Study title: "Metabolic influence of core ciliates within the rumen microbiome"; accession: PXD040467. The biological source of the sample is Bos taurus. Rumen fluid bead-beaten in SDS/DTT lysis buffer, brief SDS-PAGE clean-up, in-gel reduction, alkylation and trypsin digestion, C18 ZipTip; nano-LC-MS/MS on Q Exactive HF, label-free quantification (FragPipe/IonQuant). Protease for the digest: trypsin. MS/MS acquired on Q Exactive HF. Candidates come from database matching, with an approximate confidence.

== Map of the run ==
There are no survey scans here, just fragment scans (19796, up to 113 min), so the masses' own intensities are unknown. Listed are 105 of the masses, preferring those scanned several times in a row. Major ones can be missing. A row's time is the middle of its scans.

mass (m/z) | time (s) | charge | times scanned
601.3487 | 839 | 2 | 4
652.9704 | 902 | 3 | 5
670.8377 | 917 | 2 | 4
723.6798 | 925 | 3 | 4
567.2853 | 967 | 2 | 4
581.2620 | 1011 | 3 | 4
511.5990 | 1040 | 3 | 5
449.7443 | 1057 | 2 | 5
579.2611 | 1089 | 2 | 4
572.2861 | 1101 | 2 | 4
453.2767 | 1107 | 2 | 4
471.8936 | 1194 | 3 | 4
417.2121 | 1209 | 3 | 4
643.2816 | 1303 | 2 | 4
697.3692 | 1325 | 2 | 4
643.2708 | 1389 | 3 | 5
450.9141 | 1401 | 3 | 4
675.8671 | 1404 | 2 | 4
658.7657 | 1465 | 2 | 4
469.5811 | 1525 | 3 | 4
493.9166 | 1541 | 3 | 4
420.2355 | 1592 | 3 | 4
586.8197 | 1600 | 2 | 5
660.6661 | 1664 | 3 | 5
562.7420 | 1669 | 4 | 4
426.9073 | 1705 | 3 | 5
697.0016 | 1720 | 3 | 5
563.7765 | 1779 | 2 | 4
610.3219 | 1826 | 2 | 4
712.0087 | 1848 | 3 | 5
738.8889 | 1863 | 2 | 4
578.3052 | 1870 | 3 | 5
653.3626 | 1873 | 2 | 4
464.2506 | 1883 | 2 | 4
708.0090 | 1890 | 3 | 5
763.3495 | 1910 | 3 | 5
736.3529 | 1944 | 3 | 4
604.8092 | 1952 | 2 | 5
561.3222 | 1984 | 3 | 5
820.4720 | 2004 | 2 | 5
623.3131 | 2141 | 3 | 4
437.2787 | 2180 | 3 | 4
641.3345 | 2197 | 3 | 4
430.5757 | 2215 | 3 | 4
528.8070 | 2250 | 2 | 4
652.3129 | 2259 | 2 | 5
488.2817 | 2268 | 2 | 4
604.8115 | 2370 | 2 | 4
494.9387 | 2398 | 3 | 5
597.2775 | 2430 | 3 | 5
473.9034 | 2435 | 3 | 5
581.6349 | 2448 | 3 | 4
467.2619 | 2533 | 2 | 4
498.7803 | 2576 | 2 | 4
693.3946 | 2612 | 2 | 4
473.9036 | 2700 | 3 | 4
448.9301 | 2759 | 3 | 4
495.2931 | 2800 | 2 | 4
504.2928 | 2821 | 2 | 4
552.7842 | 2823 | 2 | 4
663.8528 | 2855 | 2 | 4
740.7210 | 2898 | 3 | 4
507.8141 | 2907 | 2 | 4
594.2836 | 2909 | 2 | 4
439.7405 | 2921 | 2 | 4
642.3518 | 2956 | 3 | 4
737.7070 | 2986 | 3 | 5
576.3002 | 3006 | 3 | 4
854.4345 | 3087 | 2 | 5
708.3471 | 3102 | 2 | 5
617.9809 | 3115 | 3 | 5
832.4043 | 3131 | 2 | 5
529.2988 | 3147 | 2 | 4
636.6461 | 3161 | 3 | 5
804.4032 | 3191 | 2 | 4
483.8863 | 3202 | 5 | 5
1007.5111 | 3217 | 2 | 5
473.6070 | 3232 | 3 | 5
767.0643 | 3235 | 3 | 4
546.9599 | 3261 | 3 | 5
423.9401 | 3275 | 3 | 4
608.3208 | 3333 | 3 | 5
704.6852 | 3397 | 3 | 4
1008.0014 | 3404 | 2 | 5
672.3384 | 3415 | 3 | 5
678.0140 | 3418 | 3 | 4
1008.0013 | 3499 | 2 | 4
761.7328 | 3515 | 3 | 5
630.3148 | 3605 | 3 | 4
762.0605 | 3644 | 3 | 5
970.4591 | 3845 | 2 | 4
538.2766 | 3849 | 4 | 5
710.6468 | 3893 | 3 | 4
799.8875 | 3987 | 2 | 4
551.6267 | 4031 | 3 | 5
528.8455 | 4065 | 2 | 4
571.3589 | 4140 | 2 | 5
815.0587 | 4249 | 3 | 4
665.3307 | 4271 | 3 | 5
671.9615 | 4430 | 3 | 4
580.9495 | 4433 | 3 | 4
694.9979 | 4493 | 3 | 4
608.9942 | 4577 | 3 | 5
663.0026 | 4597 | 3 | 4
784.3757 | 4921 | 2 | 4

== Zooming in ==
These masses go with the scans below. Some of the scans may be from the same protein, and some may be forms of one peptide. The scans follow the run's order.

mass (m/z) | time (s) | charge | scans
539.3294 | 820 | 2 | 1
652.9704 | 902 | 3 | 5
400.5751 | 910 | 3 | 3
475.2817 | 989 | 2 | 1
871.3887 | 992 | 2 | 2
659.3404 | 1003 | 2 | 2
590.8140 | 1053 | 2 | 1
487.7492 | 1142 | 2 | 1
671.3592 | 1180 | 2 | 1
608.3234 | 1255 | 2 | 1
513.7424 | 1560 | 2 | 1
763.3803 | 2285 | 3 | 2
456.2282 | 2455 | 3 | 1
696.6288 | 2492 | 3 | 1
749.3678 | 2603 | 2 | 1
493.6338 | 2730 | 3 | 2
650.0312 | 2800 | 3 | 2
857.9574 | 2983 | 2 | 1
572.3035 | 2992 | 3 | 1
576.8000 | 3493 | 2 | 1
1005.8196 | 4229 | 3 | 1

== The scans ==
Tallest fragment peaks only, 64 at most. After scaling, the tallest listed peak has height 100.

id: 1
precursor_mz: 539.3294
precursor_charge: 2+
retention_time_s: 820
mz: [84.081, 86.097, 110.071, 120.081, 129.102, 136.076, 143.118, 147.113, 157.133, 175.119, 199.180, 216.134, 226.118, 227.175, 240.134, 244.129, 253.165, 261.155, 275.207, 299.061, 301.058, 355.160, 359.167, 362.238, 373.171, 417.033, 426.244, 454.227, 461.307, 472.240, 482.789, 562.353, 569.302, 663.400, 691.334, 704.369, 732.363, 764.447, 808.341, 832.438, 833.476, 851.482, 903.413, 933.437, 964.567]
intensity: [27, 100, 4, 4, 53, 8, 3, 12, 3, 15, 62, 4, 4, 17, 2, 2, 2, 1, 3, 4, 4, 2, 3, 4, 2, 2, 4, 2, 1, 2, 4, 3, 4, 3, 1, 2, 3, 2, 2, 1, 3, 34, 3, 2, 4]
Assigned peaks:
147.11 → y1 +K
275.21 → y2 +K
362.24 → y3 +S
461.31 → y4 +V
562.35 → y5 +T
663.40 → y6 +T
764.45 → y7 +T
851.48 → y8 +S
426.24 → y8^2
964.57 → y9 +I
482.79 → y9^2
227.18 → b2 +II
129.10 → y1-H2O
833.48 → y8-H2O
199.18 → a2
216.13 → int(SK)
84.08 → immonium K-NH3
86.10 → immonium L/I
Best match: IISTTTVSKK
How sure: confident
Competing matches: none found
Source protein: KRT4 protein (KRT4, A4IFP2)

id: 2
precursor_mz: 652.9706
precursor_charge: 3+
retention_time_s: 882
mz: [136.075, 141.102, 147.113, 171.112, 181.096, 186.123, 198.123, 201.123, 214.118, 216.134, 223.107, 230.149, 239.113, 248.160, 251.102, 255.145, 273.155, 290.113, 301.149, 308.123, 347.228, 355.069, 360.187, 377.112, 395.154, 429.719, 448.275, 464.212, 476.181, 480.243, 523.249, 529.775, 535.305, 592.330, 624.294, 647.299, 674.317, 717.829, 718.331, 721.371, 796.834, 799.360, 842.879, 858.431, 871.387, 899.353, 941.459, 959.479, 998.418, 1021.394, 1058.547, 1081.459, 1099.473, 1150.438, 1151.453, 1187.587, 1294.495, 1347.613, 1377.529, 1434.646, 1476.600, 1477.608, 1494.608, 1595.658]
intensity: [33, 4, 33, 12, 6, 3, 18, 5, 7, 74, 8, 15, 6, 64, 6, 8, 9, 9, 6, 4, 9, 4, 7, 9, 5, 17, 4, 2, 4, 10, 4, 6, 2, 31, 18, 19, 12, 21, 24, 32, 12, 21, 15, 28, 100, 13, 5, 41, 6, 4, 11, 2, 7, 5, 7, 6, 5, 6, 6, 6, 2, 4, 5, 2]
Assigned peaks:
147.11 → y1 +K
248.16 → y2 +T
347.23 → y3 +V
448.28 → y4 +T
535.31 → y5 +S
592.33 → y6 +G
721.37 → y7 +E
858.43 → y8 +H
429.72 → y8^2
959.48 → y9 +T
480.24 → y9^2
1058.55 → y10 +V
529.78 → y10^2
1187.59 → y11 +E
1347.61 → y12 +C(cam)
674.32 → y12^2
1434.65 → y13 +S
717.83 → y13^2
799.36 → y14^2 +Y
842.88 → y15^2 +S
871.39 → y16^2 +G
216.13 → b2 +SK
273.16 → b3 +G
360.19 → b4 +S
523.25 → b5 +Y
899.35 → b8 +SC(cam)E
998.42 → b9 +V
1099.47 → b10 +T
230.15 → y2-H2O
941.46 → y9-H2O
198.12 → b2-H2O
255.15 → b3-H2O
1081.46 → b10-H2O
796.83 → b15-H2O^2
647.30 → p-NH3^3
186.12 → int(KG)
201.12 → int(VT)
223.11 → int(SY-CO)
239.11 → int(TH)
251.10 → int(SY)
290.11 → int(GSY-H2O)
308.12 → int(GSY)
377.11 → int(SC(cam)E)
395.15 → int(GSYS)
476.18 → int(SC(cam)EV)
136.08 → immonium Y
718.33 → y13^2 M+1
Best match: SKGSYSC(cam)EVTHEGSTVTK
How sure: confident
Competing matches: none found
Source protein: IGL@ protein (IGL@, Q3T101)

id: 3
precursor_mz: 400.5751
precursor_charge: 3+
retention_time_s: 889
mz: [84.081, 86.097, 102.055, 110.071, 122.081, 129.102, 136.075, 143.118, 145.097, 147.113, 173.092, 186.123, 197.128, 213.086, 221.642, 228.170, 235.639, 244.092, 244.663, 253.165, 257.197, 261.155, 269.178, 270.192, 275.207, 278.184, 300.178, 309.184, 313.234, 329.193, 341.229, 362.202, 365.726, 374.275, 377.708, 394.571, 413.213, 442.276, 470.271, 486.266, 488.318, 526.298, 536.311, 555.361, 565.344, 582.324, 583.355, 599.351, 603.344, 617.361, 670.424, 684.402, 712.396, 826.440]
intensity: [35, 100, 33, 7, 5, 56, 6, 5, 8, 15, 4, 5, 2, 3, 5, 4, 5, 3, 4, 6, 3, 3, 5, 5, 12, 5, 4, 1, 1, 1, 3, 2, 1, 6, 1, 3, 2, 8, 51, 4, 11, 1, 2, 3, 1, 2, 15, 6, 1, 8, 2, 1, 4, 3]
Assigned peaks:
147.11 → y1 +K
275.21 → y2 +K
374.28 → y3 +V
488.32 → y4 +N
244.66 → y4^2
617.36 → y5 +E
309.18 → y5^2
365.73 → y6^2 +I
270.19 → b2 +LR
341.23 → b3 +A
470.27 → b4 +E
235.64 → b4^2
583.36 → b5 +I
712.40 → b6 +E
826.44 → b7 +N
129.10 → y1-H2O
257.20 → y2-H2O
599.35 → y5-H2O
300.18 → y5-H2O^2
253.17 → b2-NH3
565.34 → b5-H2O
313.23 → a3
442.28 → a4
555.36 → a5
684.40 → a6
394.57 → p-H2O^3
228.17 → int(VK)
244.09 → int(EN)
84.08 → immonium K-NH3
86.10 → immonium L/I
102.06 → immonium E
Best match: LRAEIENVKK
How sure: confident
Competing matches: none found
Source protein: KRT4 protein (KRT4, A4IFP2)

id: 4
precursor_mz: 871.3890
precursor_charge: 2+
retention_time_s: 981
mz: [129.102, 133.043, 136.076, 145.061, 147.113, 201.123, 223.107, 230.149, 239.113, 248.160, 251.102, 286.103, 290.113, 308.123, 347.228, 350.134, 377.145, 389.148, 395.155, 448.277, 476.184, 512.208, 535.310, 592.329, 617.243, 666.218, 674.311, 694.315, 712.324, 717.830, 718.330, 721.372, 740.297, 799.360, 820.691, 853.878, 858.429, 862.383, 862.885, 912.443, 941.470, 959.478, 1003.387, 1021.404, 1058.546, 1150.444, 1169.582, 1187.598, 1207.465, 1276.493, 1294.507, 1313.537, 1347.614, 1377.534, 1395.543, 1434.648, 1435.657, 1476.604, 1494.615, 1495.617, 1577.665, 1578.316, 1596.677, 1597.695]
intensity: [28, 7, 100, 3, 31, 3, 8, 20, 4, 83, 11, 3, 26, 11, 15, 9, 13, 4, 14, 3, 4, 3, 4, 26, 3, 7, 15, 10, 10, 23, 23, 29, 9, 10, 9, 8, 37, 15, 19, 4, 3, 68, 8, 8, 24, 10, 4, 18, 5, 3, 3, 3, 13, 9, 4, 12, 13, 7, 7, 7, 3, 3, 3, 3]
Relative to scan 2, this peptide measures about 215.13 Da lighter. Recurring here: that scan's y9, y10, y11, y12, y12^2, y13, y13^2 and y14^2. Shifted by that mass: that scan's b4 to 145.06 (b2 here), b5 to 308.12 (b3 here).
Assigned peaks:
147.11 → y1 +K
248.16 → y2 +T
347.23 → y3 +V
448.28 → y4 +T
535.31 → y5 +S
592.33 → y6 +G
721.37 → y7 +E
858.43 → y8 +H
959.48 → y9 +T
1058.55 → y10 +V
1187.60 → y11 +E
1347.61 → y12 +C(cam)
674.31 → y12^2
1434.65 → y13 +S
717.83 → y13^2
799.36 → y14^2 +Y
145.06 → b2 +GS
308.12 → b3 +Y
395.16 → b4 +S
1021.40 → b9
1150.44 → b10 +E
1207.47 → b11 +G
1294.51 → b12 +S
1395.54 → b13 +T
1494.62 → b14 +V
129.10 → y1-H2O
230.15 → y2-H2O
941.47 → y9-H2O
1169.58 → y11-H2O
290.11 → b3-H2O
377.15 → b4-H2O
666.22 → b6-H2O
1003.39 → b9-H2O
1276.49 → b12-H2O
1377.53 → b13-H2O
1476.60 → b14-H2O
862.38 → p-H2O^2
201.12 → int(VT)
223.11 → int(SY-CO)
239.11 → int(TH)
251.10 → int(SY)
389.15 → int(C(cam)EV)
476.18 → int(SC(cam)EV)
133.04 → immonium C(cam)
136.08 → immonium Y
718.33 → y13^2 M+1
862.89 → p-H2O^2 M+1
1435.66 → y13 M+1
1495.62 → b14 M+1
Best match: GSYSC(cam)EVTHEGSTVTK
How sure: confident
Competing matches: none found
Source protein: IGL@ protein (IGL@, Q3T101)

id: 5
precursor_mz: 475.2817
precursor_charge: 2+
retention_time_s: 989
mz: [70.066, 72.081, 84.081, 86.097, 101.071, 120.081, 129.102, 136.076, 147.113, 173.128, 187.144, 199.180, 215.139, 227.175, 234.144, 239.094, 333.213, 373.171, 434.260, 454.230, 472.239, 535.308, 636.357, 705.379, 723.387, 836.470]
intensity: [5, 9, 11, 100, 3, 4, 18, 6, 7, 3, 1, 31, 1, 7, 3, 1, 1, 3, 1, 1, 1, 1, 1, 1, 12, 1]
Compared with scan 1, the neutral mass is about 128.10 Da lighter. The peaks in common include that scan's b2 and y1. Moved by the same mass: that scan's y3 to 234.14 (y2 here), y4 to 333.21 (y3 here), y5 to 434.26 (y4 here), y6 to 535.31 (y5 here), y7 to 636.36 (y6 here).
Assigned peaks:
147.11 → y1 +K
234.14 → y2 +S
333.21 → y3 +V
434.26 → y4 +T
535.31 → y5 +T
636.36 → y6 +T
723.39 → y7 +S
836.47 → y8 +I
227.18 → b2 +II
129.10 → y1-H2O
705.38 → y7-H2O
199.18 → a2
72.08 → immonium V
84.08 → immonium K-NH3
86.10 → immonium L/I
Best match: IISTTTVSK
How sure: confident
Competing matches: none found
Source protein: KRT4 protein (KRT4, A4IFP2)

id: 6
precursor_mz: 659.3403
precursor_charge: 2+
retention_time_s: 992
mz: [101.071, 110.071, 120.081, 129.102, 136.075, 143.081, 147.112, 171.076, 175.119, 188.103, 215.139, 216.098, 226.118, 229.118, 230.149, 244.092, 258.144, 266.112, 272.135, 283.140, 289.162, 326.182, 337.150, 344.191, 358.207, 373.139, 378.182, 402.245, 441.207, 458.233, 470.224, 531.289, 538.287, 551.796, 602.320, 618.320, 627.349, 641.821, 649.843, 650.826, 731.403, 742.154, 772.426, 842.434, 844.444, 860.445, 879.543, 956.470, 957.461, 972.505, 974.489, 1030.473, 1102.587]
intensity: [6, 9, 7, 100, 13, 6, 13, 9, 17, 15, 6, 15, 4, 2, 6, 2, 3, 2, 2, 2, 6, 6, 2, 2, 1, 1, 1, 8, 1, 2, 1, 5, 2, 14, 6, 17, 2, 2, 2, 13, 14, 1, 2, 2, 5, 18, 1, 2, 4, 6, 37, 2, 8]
Assigned peaks:
175.12 → y1 +R
289.16 → y2 +N
402.25 → y3 +L
531.29 → y4 +E
618.32 → y5 +S
731.40 → y6 +I
860.45 → y7 +E
974.49 → y8 +N
1102.59 → y9 +K
551.80 → y9^2
602.32 → y10^2 +T
216.10 → b2 +NT
344.19 → b3 +K
458.23 → b4 +N
272.14 → y2-NH3
842.43 → y7-H2O
956.47 → y8-H2O
957.46 → y8-NH3
326.18 → b3-H2O
441.21 → b4-NH3
188.10 → a2
650.83 → p-NH3^2
230.15 → int(TK)
244.09 → int(NE)
Best match: NTKNEISELNR
How sure: confident
Competing matches: none found
Source protein: KRT4 protein (KRT4, A4IFP2)

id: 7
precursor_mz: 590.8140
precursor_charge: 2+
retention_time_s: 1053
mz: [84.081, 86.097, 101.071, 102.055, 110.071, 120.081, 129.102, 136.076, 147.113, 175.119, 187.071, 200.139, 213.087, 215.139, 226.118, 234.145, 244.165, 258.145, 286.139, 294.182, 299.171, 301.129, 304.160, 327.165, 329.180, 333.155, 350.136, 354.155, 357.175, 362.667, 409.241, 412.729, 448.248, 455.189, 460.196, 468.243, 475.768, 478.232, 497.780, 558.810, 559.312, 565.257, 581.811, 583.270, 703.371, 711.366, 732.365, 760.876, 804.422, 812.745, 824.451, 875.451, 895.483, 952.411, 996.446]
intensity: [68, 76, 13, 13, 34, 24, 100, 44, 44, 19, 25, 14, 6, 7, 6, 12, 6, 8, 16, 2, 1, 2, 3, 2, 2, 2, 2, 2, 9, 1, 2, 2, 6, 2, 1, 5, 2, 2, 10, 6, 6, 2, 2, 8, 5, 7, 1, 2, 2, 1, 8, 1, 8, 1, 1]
Assigned peaks:
147.11 → y1 +K
234.15 → y2 +S
468.24 → y4 +AY
583.27 → y5 +D
711.37 → y6 +K
824.45 → y7 +L
412.73 → y7^2
895.48 → y8 +A
448.25 → y8^2
497.78 → y9^2 +V
187.07 → b2 +GE
286.14 → b3 +V
357.18 → b4 +A
129.10 → y1-H2O
565.26 → y5-H2O
258.15 → a3
329.18 → a4
581.81 → p-H2O^2
350.14 → int(DAY)
478.23 → int(KDAY)
84.08 → immonium K-NH3
86.10 → immonium L/I
102.06 → immonium E
136.08 → immonium Y
Best match: GEVALKDAYSK
How sure: confident
Competing matches: none found
Source protein: KRT4 protein (KRT4, A4IFP2)

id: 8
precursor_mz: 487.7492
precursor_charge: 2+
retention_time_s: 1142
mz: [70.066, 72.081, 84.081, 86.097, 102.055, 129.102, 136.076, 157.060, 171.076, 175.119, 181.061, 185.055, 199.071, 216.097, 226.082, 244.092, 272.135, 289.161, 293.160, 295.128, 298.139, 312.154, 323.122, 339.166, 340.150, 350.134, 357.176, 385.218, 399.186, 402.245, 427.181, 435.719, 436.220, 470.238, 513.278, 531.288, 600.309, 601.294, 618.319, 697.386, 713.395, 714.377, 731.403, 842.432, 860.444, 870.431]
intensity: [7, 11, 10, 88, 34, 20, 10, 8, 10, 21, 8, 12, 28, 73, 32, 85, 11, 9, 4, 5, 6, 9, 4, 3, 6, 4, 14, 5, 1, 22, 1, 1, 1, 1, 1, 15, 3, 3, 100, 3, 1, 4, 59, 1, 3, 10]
Relative to scan 6, this peptide measures about 343.18 Da lighter. The peaks in common include scan 6's y1, y2, y3, y4, y5, y6 and y7.
Assigned peaks:
175.12 → y1 +R
289.16 → y2 +N
402.25 → y3 +L
531.29 → y4 +E
618.32 → y5 +S
731.40 → y6 +I
860.44 → y7 +E
244.09 → b2 +NE
357.18 → b3 +I
272.14 → y2-NH3
385.22 → y3-NH3
513.28 → y4-H2O
600.31 → y5-H2O
601.29 → y5-NH3
713.40 → y6-H2O
714.38 → y6-NH3
842.43 → y7-H2O
226.08 → b2-H2O
339.17 → b3-H2O
340.15 → b3-NH3
427.18 → b4-NH3
216.10 → a2
86.10 → immonium L/I
102.06 → immonium E
Best match: NEISELNR
How sure: confident
Competing matches: none found
Source protein: KRT4 protein (KRT4, A4IFP2)

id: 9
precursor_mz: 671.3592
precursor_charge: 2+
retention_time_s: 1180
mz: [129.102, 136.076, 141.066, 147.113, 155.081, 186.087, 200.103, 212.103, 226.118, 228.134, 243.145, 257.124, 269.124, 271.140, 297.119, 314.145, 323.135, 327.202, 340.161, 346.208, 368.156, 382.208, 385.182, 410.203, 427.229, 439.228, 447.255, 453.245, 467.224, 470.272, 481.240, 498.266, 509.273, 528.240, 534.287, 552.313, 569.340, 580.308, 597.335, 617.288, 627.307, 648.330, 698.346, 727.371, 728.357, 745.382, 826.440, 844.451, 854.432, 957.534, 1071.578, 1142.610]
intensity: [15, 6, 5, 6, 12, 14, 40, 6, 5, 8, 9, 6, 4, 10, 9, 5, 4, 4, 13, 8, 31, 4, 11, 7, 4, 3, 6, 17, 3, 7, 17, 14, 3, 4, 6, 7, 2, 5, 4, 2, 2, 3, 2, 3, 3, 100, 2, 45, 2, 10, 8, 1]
Assigned peaks: nothing assigned
Best match: no peptide assigned

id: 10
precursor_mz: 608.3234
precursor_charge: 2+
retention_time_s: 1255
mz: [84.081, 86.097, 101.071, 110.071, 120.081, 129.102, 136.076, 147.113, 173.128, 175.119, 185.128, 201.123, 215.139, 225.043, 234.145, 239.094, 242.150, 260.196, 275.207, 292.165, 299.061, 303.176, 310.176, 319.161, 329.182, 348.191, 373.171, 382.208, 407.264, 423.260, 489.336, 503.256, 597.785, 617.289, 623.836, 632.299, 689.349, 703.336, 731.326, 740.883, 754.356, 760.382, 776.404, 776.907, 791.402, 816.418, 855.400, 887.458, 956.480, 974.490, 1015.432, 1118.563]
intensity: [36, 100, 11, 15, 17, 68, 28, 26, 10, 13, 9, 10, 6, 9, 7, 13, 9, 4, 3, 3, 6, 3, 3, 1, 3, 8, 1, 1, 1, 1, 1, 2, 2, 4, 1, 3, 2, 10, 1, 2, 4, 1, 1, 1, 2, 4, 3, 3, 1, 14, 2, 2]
Assigned peaks:
175.12 → y1 +R
303.18 → y2 +Q
503.26 → y4 +AE
632.30 → y5 +E
703.34 → y6 +A
816.42 → y7 +I
887.46 → y8 +A
974.49 → y9 +S
242.15 → b2 +LQ
329.18 → b3 +S
956.48 → y9-H2O
382.21 → b4-H2O
86.10 → immonium L/I
101.07 → immonium Q
Best match: LQSAIAEAEQR
How sure: confident
Competing matches: none found
Source protein: Keratin 3 (KRT3, A0A3Q1MYR8) (or a close relative)

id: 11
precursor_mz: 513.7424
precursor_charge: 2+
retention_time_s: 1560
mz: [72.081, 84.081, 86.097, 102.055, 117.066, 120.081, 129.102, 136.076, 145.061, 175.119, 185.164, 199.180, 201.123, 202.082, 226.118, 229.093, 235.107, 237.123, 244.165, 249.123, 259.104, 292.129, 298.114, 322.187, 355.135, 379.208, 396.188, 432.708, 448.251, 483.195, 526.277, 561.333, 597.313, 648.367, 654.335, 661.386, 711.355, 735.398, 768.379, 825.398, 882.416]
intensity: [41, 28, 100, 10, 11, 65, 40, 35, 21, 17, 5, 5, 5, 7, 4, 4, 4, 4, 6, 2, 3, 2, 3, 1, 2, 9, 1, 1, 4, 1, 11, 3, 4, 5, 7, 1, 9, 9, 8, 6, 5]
Assigned peaks:
175.12 → y1 +R
322.19 → y2 +F
379.21 → y3 +G
526.28 → y4 +F
597.31 → y5 +A
654.34 → y6 +G
711.36 → y7 +G
768.38 → y8 +G
825.40 → y9 +G
882.42 → y10 +G
145.06 → b2 +SG
202.08 → b3 +G
259.10 → b4 +G
298.11 → b5-H2O
355.14 → b6-H2O
483.20 → b8-H2O
117.07 → a2
229.09 → int(GGGG)
120.08 → immonium F
Best match: SGGGGGGAFGFR
How sure: confident
Competing matches: none found
Source protein: Keratin 3 (KRT3, A0A3Q1MYR8) (or a close relative)

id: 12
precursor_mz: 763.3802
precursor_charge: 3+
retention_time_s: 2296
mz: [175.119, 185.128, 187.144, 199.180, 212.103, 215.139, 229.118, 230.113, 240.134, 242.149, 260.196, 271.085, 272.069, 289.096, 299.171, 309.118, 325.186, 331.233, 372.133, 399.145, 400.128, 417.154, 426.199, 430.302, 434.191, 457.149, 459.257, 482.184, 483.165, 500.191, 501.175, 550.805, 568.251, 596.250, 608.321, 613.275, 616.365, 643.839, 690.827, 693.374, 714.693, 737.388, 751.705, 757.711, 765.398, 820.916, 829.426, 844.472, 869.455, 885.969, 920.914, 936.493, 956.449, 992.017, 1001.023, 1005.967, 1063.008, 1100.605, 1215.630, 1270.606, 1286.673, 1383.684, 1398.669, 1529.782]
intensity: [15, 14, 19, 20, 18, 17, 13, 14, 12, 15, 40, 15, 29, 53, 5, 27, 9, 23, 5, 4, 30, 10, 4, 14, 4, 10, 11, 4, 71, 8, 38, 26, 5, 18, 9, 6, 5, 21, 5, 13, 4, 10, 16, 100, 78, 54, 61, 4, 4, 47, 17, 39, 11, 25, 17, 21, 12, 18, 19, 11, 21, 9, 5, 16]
Assigned peaks:
260.20 → y2 +LK
331.23 → y3 +A
430.30 → y4 +V
616.37 → y6 +GE
1100.61 → y10
550.81 → y10^2
1215.63 → y11 +D
608.32 → y11^2
1286.67 → y12 +A
643.84 → y12^2
693.37 → y13^2 +V
1529.78 → y15 +GS
765.40 → y15^2
829.43 → y16^2 +Q
885.97 → y17^2 +L
936.49 → y18^2 +T
289.10 → b2 +QC(cam)
417.15 → b3 +Q
820.92 → y16-NH3^2
992.02 → y19-NH3^2
271.09 → b2-H2O
272.07 → b2-NH3
399.15 → b3-H2O
400.13 → b3-NH3
500.19 → b4-H2O
501.18 → b4-NH3
613.28 → b5-H2O
920.91 → b17-H2O^2
1005.97 → b19-H2O^2
1063.01 → b20-NH3^2
757.71 → p-NH3^3
185.13 → int(AL)
187.14 → int(TL-CO)
212.10 → int(QT-H2O)
215.14 → int(TL)
229.12 → int(EV)
230.11 → int(QT)
242.15 → int(LQ)
299.17 → int(LQG)
Best match: QC(cam)QTLQGSVADAEQRGEVALK
How sure: confident
Competing matches: none found
Source protein: KRT4 protein (KRT4, A4IFP2)

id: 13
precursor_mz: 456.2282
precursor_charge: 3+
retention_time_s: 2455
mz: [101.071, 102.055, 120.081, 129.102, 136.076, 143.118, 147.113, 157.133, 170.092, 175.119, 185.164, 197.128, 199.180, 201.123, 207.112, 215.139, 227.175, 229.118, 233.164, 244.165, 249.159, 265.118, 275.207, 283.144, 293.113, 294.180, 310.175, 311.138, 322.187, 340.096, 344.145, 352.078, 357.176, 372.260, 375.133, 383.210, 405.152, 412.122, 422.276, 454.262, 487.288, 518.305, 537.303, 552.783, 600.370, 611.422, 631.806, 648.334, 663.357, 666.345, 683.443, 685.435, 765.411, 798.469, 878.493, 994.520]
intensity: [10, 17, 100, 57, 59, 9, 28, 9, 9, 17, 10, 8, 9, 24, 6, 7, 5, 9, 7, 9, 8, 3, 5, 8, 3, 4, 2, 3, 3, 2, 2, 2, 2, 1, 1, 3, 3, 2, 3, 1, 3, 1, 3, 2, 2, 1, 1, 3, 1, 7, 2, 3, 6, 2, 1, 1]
Assigned peaks:
147.11 → y1 +K
275.21 → y2 +K
422.28 → y3 +F
537.30 → y4 +D
666.35 → y5 +E
765.41 → y6 +V
383.21 → y6^2
878.49 → y7 +L
129.10 → y1-H2O
648.33 → y5-H2O
552.78 → y9-NH3^2
344.15 → int(VED)
357.18 → int(QDL)
375.13 → int(MQD)
101.07 → immonium Q
102.06 → immonium E
120.08 → immonium F
Best match: NMQDLVEDFKK
How sure: confident
Competing matches: none found
Source protein: Keratin 3 (KRT3, A0A3Q1MYR8) (or a close relative)

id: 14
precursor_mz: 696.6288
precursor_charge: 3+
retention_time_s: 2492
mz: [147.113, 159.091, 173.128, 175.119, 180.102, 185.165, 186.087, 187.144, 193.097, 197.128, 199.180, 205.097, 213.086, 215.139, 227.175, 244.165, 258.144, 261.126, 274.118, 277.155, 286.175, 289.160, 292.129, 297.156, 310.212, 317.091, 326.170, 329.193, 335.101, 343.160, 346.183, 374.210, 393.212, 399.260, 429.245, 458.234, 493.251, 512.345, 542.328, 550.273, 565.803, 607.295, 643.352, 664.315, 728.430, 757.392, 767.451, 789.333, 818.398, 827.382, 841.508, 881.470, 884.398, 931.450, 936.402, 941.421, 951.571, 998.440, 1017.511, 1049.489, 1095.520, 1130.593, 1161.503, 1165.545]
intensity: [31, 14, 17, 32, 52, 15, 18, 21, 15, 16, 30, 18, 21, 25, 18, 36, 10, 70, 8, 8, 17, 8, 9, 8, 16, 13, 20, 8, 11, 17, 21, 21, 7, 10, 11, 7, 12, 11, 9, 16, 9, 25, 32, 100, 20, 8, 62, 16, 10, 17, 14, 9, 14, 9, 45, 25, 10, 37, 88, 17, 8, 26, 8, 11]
Assigned peaks:
175.12 → y1 +R
289.16 → y3 +GG
346.18 → y4 +G
493.25 → y5 +F
550.27 → y6 +G
607.30 → y7 +G
664.32 → y8 +G
827.38 → y9 +Y
884.40 → y10 +G
941.42 → y11 +G
998.44 → y12 +G
1161.50 → y13 +Y
335.10 → b3 +SSC(cam)
317.09 → b3-H2O
274.12 → int(SGF-H2O)
292.13 → int(SGF)
Best match: SSC(cam)VSGFGSGYGGGYGGGFGGGR with an M+1 precursor
How sure: confident
Competing matches: none found
Source protein: Keratin 3 (KRT3, A0A3Q1MYR8) (or a close relative)

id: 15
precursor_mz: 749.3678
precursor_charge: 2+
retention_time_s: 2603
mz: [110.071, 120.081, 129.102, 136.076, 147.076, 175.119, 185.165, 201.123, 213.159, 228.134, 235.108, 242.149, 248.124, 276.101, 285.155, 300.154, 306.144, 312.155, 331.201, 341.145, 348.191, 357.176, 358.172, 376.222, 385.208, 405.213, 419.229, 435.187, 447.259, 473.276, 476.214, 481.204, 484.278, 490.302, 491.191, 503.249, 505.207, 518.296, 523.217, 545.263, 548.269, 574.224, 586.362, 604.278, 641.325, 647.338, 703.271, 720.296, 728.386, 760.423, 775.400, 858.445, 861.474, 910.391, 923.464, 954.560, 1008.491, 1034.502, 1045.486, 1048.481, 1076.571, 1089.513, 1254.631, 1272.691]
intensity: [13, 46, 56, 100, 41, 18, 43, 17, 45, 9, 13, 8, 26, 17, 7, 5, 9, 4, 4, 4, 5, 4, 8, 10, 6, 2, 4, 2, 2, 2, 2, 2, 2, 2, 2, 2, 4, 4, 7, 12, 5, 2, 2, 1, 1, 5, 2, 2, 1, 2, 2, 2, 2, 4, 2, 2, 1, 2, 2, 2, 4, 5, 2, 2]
Assigned peaks:
147.08 → y1 +Q
248.12 → y2 +T
523.22 → y4 +M(ox)Q
213.16 → b2 +VL
376.22 → b3 +Y
447.26 → b4 +A
518.30 → b5 +A
647.34 → b6 +E
760.42 → b7 +L
358.17 → y3-H2O
505.21 → y4-H2O
720.30 → y6-H2O
185.17 → a2
490.30 → a5
201.12 → int(LS)
235.11 → int(YA)
276.10 → int(QM(ox))
306.14 → int(YAA)
348.19 → int(LYA)
385.21 → int(AAEL)
419.23 → int(LYAA)
435.19 → int(YAAE)
476.21 → int(LSQM(ox))
491.19 → int(SQM(ox)Q)
136.08 → immonium Y
Best match: VLYAAELSQM(ox)QTQ
How sure: confident
Competing matches: none found
Source protein: KRT4 protein (KRT4, A4IFP2)

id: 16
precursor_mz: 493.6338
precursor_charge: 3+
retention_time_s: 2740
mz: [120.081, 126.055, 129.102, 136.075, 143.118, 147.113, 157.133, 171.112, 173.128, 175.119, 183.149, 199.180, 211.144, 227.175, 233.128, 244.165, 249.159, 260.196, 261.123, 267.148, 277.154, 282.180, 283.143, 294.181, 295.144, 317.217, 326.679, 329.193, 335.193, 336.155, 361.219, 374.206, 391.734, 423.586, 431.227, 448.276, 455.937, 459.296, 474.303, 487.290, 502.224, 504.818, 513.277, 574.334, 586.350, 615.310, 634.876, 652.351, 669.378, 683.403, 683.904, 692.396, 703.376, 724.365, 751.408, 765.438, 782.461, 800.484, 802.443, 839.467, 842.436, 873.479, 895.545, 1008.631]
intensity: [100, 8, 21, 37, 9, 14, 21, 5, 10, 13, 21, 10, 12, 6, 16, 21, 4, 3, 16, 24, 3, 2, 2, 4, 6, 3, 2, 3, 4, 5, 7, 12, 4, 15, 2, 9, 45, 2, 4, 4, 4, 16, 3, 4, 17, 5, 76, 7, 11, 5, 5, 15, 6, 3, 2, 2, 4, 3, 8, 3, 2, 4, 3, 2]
Assigned peaks:
175.12 → y1 +R
329.19 → y3 +PG
669.38 → y6 +PSR
335.19 → y6^2
782.46 → y7 +L
391.73 → y7^2
895.55 → y8 +L
448.28 → y8^2
1008.63 → y9 +L
504.82 → y9^2
586.35 → y10^2 +Y
634.88 → y11^2 +P
423.59 → y11^3
683.40 → y12^2 +P
455.94 → y12^3
211.14 → b2 +IP
652.35 → y6-NH3
326.68 → y6-NH3^2
765.44 → y7-NH3
183.15 → a2
374.21 → int(PYL)
487.29 → int(PYLL)
136.08 → immonium Y
683.90 → y12^2 M+1
Best match: IPPYLLLPSRPGR
How sure: confident
Competing matches: none found
Source protein: Uncharacterized protein (SMR3A, A0AAA9S1G9)

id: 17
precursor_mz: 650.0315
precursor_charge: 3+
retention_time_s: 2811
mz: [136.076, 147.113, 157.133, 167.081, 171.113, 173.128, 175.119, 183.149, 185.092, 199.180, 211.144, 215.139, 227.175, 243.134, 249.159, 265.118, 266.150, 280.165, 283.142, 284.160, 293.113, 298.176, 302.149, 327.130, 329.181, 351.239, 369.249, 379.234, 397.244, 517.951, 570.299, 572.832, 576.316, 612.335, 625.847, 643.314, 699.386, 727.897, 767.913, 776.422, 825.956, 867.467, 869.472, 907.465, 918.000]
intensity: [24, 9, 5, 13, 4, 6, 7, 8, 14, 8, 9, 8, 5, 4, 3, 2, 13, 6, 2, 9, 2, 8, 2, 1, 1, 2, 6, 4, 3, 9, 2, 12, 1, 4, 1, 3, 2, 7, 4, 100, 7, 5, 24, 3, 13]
Assigned peaks:
175.12 → y1 +R
570.30 → y6
867.47 → y9 +PSL
576.32 → y11^2 +QR
625.85 → y12^2 +V
699.39 → y13^2 +F
727.90 → y14^2 +G
776.42 → y15^2 +P
825.96 → y16^2 +V
869.47 → y17^2 +S
918.00 → y18^2 +P
612.34 → y18^3
211.14 → b2 +IP
298.18 → b3 +S
397.24 → b4 +V
767.91 → y15-NH3^2
280.17 → b3-H2O
379.23 → b4-H2O
183.15 → a2
369.25 → a4
167.08 → int(PS-H2O)
185.09 → int(PS)
266.15 → int(PSV-H2O)
284.16 → int(PSV)
302.15 → int(PGF)
Best match: IPSVPGFVQRPSLPSGPGR
How sure: confident
Competing matches: none found
Source protein: Uncharacterized protein (SMR3A, A0AAA9S1G9)

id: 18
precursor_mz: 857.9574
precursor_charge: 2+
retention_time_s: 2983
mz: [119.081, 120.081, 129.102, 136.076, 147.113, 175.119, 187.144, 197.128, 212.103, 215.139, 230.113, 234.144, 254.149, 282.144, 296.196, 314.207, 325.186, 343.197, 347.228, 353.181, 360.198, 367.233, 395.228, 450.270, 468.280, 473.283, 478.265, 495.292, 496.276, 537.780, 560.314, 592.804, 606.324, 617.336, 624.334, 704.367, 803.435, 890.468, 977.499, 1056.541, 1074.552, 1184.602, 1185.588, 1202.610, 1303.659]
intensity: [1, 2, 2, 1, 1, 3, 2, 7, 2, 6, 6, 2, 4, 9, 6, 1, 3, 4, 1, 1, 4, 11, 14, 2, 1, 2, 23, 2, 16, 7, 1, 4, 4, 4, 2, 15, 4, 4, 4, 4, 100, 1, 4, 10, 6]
Assigned peaks:
175.12 → y1 +R
360.20 → y3 +GQ
473.28 → y4 +L
560.31 → y5 +S
617.34 → y6 +G
704.37 → y7 +S
803.44 → y8 +V
890.47 → y9 +S
977.50 → y10 +S
1074.55 → y11 +P
537.78 → y11^2
1202.61 → y12 +Q
1303.66 → y13 +T
1056.54 → y11-H2O
1184.60 → y12-H2O
1185.59 → y12-NH3
592.80 → y12-H2O^2
282.14 → b3-NH3
395.23 → b4-NH3
495.29 → b5-H2O
496.28 → b5-NH3
624.33 → b6-NH3
187.14 → int(LT-CO)
197.13 → int(LT-H2O)
212.10 → int(TQ-H2O)
215.14 → int(LT)
230.11 → int(TQ)
296.20 → int(VLT-H2O)
314.21 → int(VLT)
325.19 → int(LTQ-H2O)
343.20 → int(LTQ)
Best match: QAVLTQPSSVSGSLGQR
How sure: confident
Competing matches: none found
Source protein: IGL@ protein (IGL@, Q3T101)

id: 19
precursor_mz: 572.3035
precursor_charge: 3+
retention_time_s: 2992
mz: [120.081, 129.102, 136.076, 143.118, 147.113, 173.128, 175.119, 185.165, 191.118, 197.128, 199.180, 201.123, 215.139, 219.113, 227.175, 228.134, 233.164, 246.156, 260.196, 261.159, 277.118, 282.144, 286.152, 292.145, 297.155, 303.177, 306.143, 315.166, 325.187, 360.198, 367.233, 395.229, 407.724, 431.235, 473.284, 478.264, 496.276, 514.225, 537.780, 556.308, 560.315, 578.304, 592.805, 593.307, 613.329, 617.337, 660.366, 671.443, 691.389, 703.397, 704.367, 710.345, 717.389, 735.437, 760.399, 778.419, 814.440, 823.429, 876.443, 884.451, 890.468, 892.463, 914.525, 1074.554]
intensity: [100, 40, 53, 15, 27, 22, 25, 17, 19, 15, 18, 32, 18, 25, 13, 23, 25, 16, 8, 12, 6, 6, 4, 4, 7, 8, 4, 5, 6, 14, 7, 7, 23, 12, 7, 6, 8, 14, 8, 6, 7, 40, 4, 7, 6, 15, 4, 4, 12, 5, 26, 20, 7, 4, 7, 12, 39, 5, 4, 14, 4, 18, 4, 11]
Same neutral mass as scan 18, at another charge and at about the same time. Recurring here: that scan's y3, y4, y5, y6, y7, y9, y11 and y11^2.
Assigned peaks:
175.12 → y1 +R
303.18 → y2 +Q
360.20 → y3 +G
473.28 → y4 +L
560.32 → y5 +S
617.34 → y6 +G
704.37 → y7 +S
890.47 → y9 +SV
1074.55 → y11 +PS
537.78 → y11^2
286.15 → y2-NH3
592.81 → y12-H2O^2
282.14 → b3-NH3
395.23 → b4-NH3
496.28 → b5-NH3
593.31 → y12-H2O^2 M+1
Best match: QAVLTQPSSVSGSLGQR
How sure: fairly confident
Competing matches: none found
Source protein: IGL@ protein (IGL@, Q3T101)

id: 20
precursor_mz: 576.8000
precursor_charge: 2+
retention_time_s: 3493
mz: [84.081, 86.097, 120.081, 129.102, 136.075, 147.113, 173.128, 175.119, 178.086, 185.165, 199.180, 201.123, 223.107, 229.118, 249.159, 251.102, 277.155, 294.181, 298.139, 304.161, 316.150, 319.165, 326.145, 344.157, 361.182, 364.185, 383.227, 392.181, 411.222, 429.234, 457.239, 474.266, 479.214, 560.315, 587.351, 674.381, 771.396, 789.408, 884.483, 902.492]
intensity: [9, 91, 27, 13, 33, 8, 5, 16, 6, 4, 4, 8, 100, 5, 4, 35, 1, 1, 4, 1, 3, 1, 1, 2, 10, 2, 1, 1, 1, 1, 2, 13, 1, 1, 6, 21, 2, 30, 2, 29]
Assigned peaks:
175.12 → y1 +R
304.16 → y2 +E
361.18 → y3 +G
474.27 → y4 +L
587.35 → y5 +I
294.18 → y5^2
674.38 → y6 +S
789.41 → y7 +D
902.49 → y8 +L
251.10 → b2 +SY
364.19 → b3 +L
479.21 → b4 +D
344.16 → y3-NH3
457.24 → y4-NH3
771.40 → y7-H2O
884.48 → y8-H2O
223.11 → a2
173.13 → int(SI-CO)
201.12 → int(SI)
229.12 → int(LD)
249.16 → int(YL-CO)
277.16 → int(YL)
298.14 → int(LDS-H2O)
316.15 → int(LDS)
392.18 → int(YLD)
429.23 → int(LDSI)
86.10 → immonium L/I
136.08 → immonium Y
Best match: SYLDSILGER
How sure: confident
Competing matches: none found
Source protein: Keratin 3 (KRT3, A0A3Q1MYR8) (or a close relative)

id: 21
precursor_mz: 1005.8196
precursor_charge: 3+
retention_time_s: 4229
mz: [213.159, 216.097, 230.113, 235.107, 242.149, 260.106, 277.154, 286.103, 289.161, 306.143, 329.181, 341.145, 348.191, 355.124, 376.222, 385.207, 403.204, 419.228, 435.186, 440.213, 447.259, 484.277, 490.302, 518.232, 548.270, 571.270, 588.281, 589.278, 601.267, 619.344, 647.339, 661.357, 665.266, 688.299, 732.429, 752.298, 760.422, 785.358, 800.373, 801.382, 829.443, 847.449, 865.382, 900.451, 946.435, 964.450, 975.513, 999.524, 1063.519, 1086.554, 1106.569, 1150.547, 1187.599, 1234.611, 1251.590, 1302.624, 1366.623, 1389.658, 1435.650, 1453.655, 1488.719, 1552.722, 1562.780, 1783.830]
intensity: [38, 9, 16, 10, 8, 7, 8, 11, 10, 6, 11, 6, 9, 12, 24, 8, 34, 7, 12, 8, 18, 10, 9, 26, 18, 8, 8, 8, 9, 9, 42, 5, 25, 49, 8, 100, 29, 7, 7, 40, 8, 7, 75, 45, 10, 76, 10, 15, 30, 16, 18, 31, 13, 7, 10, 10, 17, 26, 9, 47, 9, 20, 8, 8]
Compared with scan 15, the neutral mass is about 1517.72 Da heavier. Shared peaks include that scan's b2, b3, b4, b6 and b7.
Assigned peaks:
289.16 → y2 +NR
403.20 → y3 +N
518.23 → y4 +D
665.27 → y5 +M(ox)
752.30 → y6 +S
865.38 → y7 +L
964.45 → y8 +V
1063.52 → y9 +V
1150.55 → y10 +S
1251.59 → y11 +T
1366.62 → y12 +D
1453.66 → y13 +S
1552.72 → y14 +V
213.16 → b2 +VL
376.22 → b3 +Y
447.26 → b4 +A
647.34 → b6 +AE
760.42 → b7 +L
847.45 → b8 +S
975.51 → b9 +Q
1234.61 → b11 +MQ
1562.78 → b14 +TQV
601.27 → y5-CH4SO
688.30 → y6-CH4SO
801.38 → y7-CH4SO
900.45 → y8-CH4SO
946.44 → y8-H2O
999.52 → y9-CH4SO
1086.55 → y10-CH4SO
1187.60 → y11-CH4SO
1302.62 → y12-CH4SO
1389.66 → y13-CH4SO
1435.65 → y13-H2O
1488.72 → y14-CH4SO
829.44 → b8-H2O
619.34 → a6
732.43 → a7
216.10 → int(SQ)
230.11 → int(QT)
235.11 → int(YA)
260.11 → int(QM)
277.15 → int(LY)
306.14 → int(YAA)
329.18 → int(LSQ)
348.19 → int(LYA)
385.21 → int(AAEL)
419.23 → int(LYAA)
435.19 → int(YAAE)
Best match: VLYAAELSQMQTQVSDTSVVLSM(ox)DNNR
How sure: confident
Competing matches: none found
Source protein: KRT4 protein (KRT4, A4IFP2)

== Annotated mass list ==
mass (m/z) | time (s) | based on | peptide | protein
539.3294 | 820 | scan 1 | IISTTTVSKK | KRT4
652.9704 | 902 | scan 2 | SKGSYSC(cam)EVTHEGSTVTK | IGL@
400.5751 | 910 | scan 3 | LRAEIENVKK | KRT4
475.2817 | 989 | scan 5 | IISTTTVSK | KRT4
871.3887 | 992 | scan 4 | GSYSC(cam)EVTHEGSTVTK | IGL@
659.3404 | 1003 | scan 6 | NTKNEISELNR | KRT4
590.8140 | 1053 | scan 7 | GEVALKDAYSK | KRT4
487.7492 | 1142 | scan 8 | NEISELNR | KRT4
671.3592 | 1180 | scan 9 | not assigned | -
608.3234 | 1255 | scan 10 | LQSAIAEAEQR | KRT3 (or a close relative)
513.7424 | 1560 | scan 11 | SGGGGGGAFGFR | KRT3 (or a close relative)
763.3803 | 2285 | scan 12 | QC(cam)QTLQGSVADAEQRGEVALK | KRT4
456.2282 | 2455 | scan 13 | NMQDLVEDFKK | KRT3 (or a close relative)
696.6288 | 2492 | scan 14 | SSC(cam)VSGFGSGYGGGYGGGFGGGR with an M+1 precursor | KRT3 (or a close relative)
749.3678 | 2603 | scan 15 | VLYAAELSQM(ox)QTQ | KRT4
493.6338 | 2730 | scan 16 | IPPYLLLPSRPGR | SMR3A
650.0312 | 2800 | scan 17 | IPSVPGFVQRPSLPSGPGR | SMR3A
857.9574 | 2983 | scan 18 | QAVLTQPSSVSGSLGQR | IGL@
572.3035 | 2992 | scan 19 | QAVLTQPSSVSGSLGQR | IGL@
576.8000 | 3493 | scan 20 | SYLDSILGER | KRT3 (or a close relative)
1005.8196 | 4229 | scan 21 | VLYAAELSQMQTQVSDTSVVLSM(ox)DNNR | KRT4

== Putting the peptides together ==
- Scans 1, 3, 5, 6, 7, 8, 12, 15 and 21: 9 peptides of KRT4 protein (KRT4, A4IFP2). These scans cover residues 284-310, 360-370, 375-410 and 537-546 of its 549 residues.
- Scans 2, 4, 18 and 19: 3 peptides of IGL@ protein (IGL@, Q3T101). These scans cover residues 20-36 and 210-227 of its 235 residues.
- Scans 10, 11, 13, 14 and 20: 5 peptides of Keratin 3 (KRT3, A0A3Q1MYR8). These scans cover residues 35-46, 83-105, 245-254, 263-273 and 427-437 of its 628 residues.
- Scans 16 and 17: 2 peptides of Uncharacterized protein (SMR3A, A0AAA9S1G9). These scans cover residues 44-75 of its 81 residues.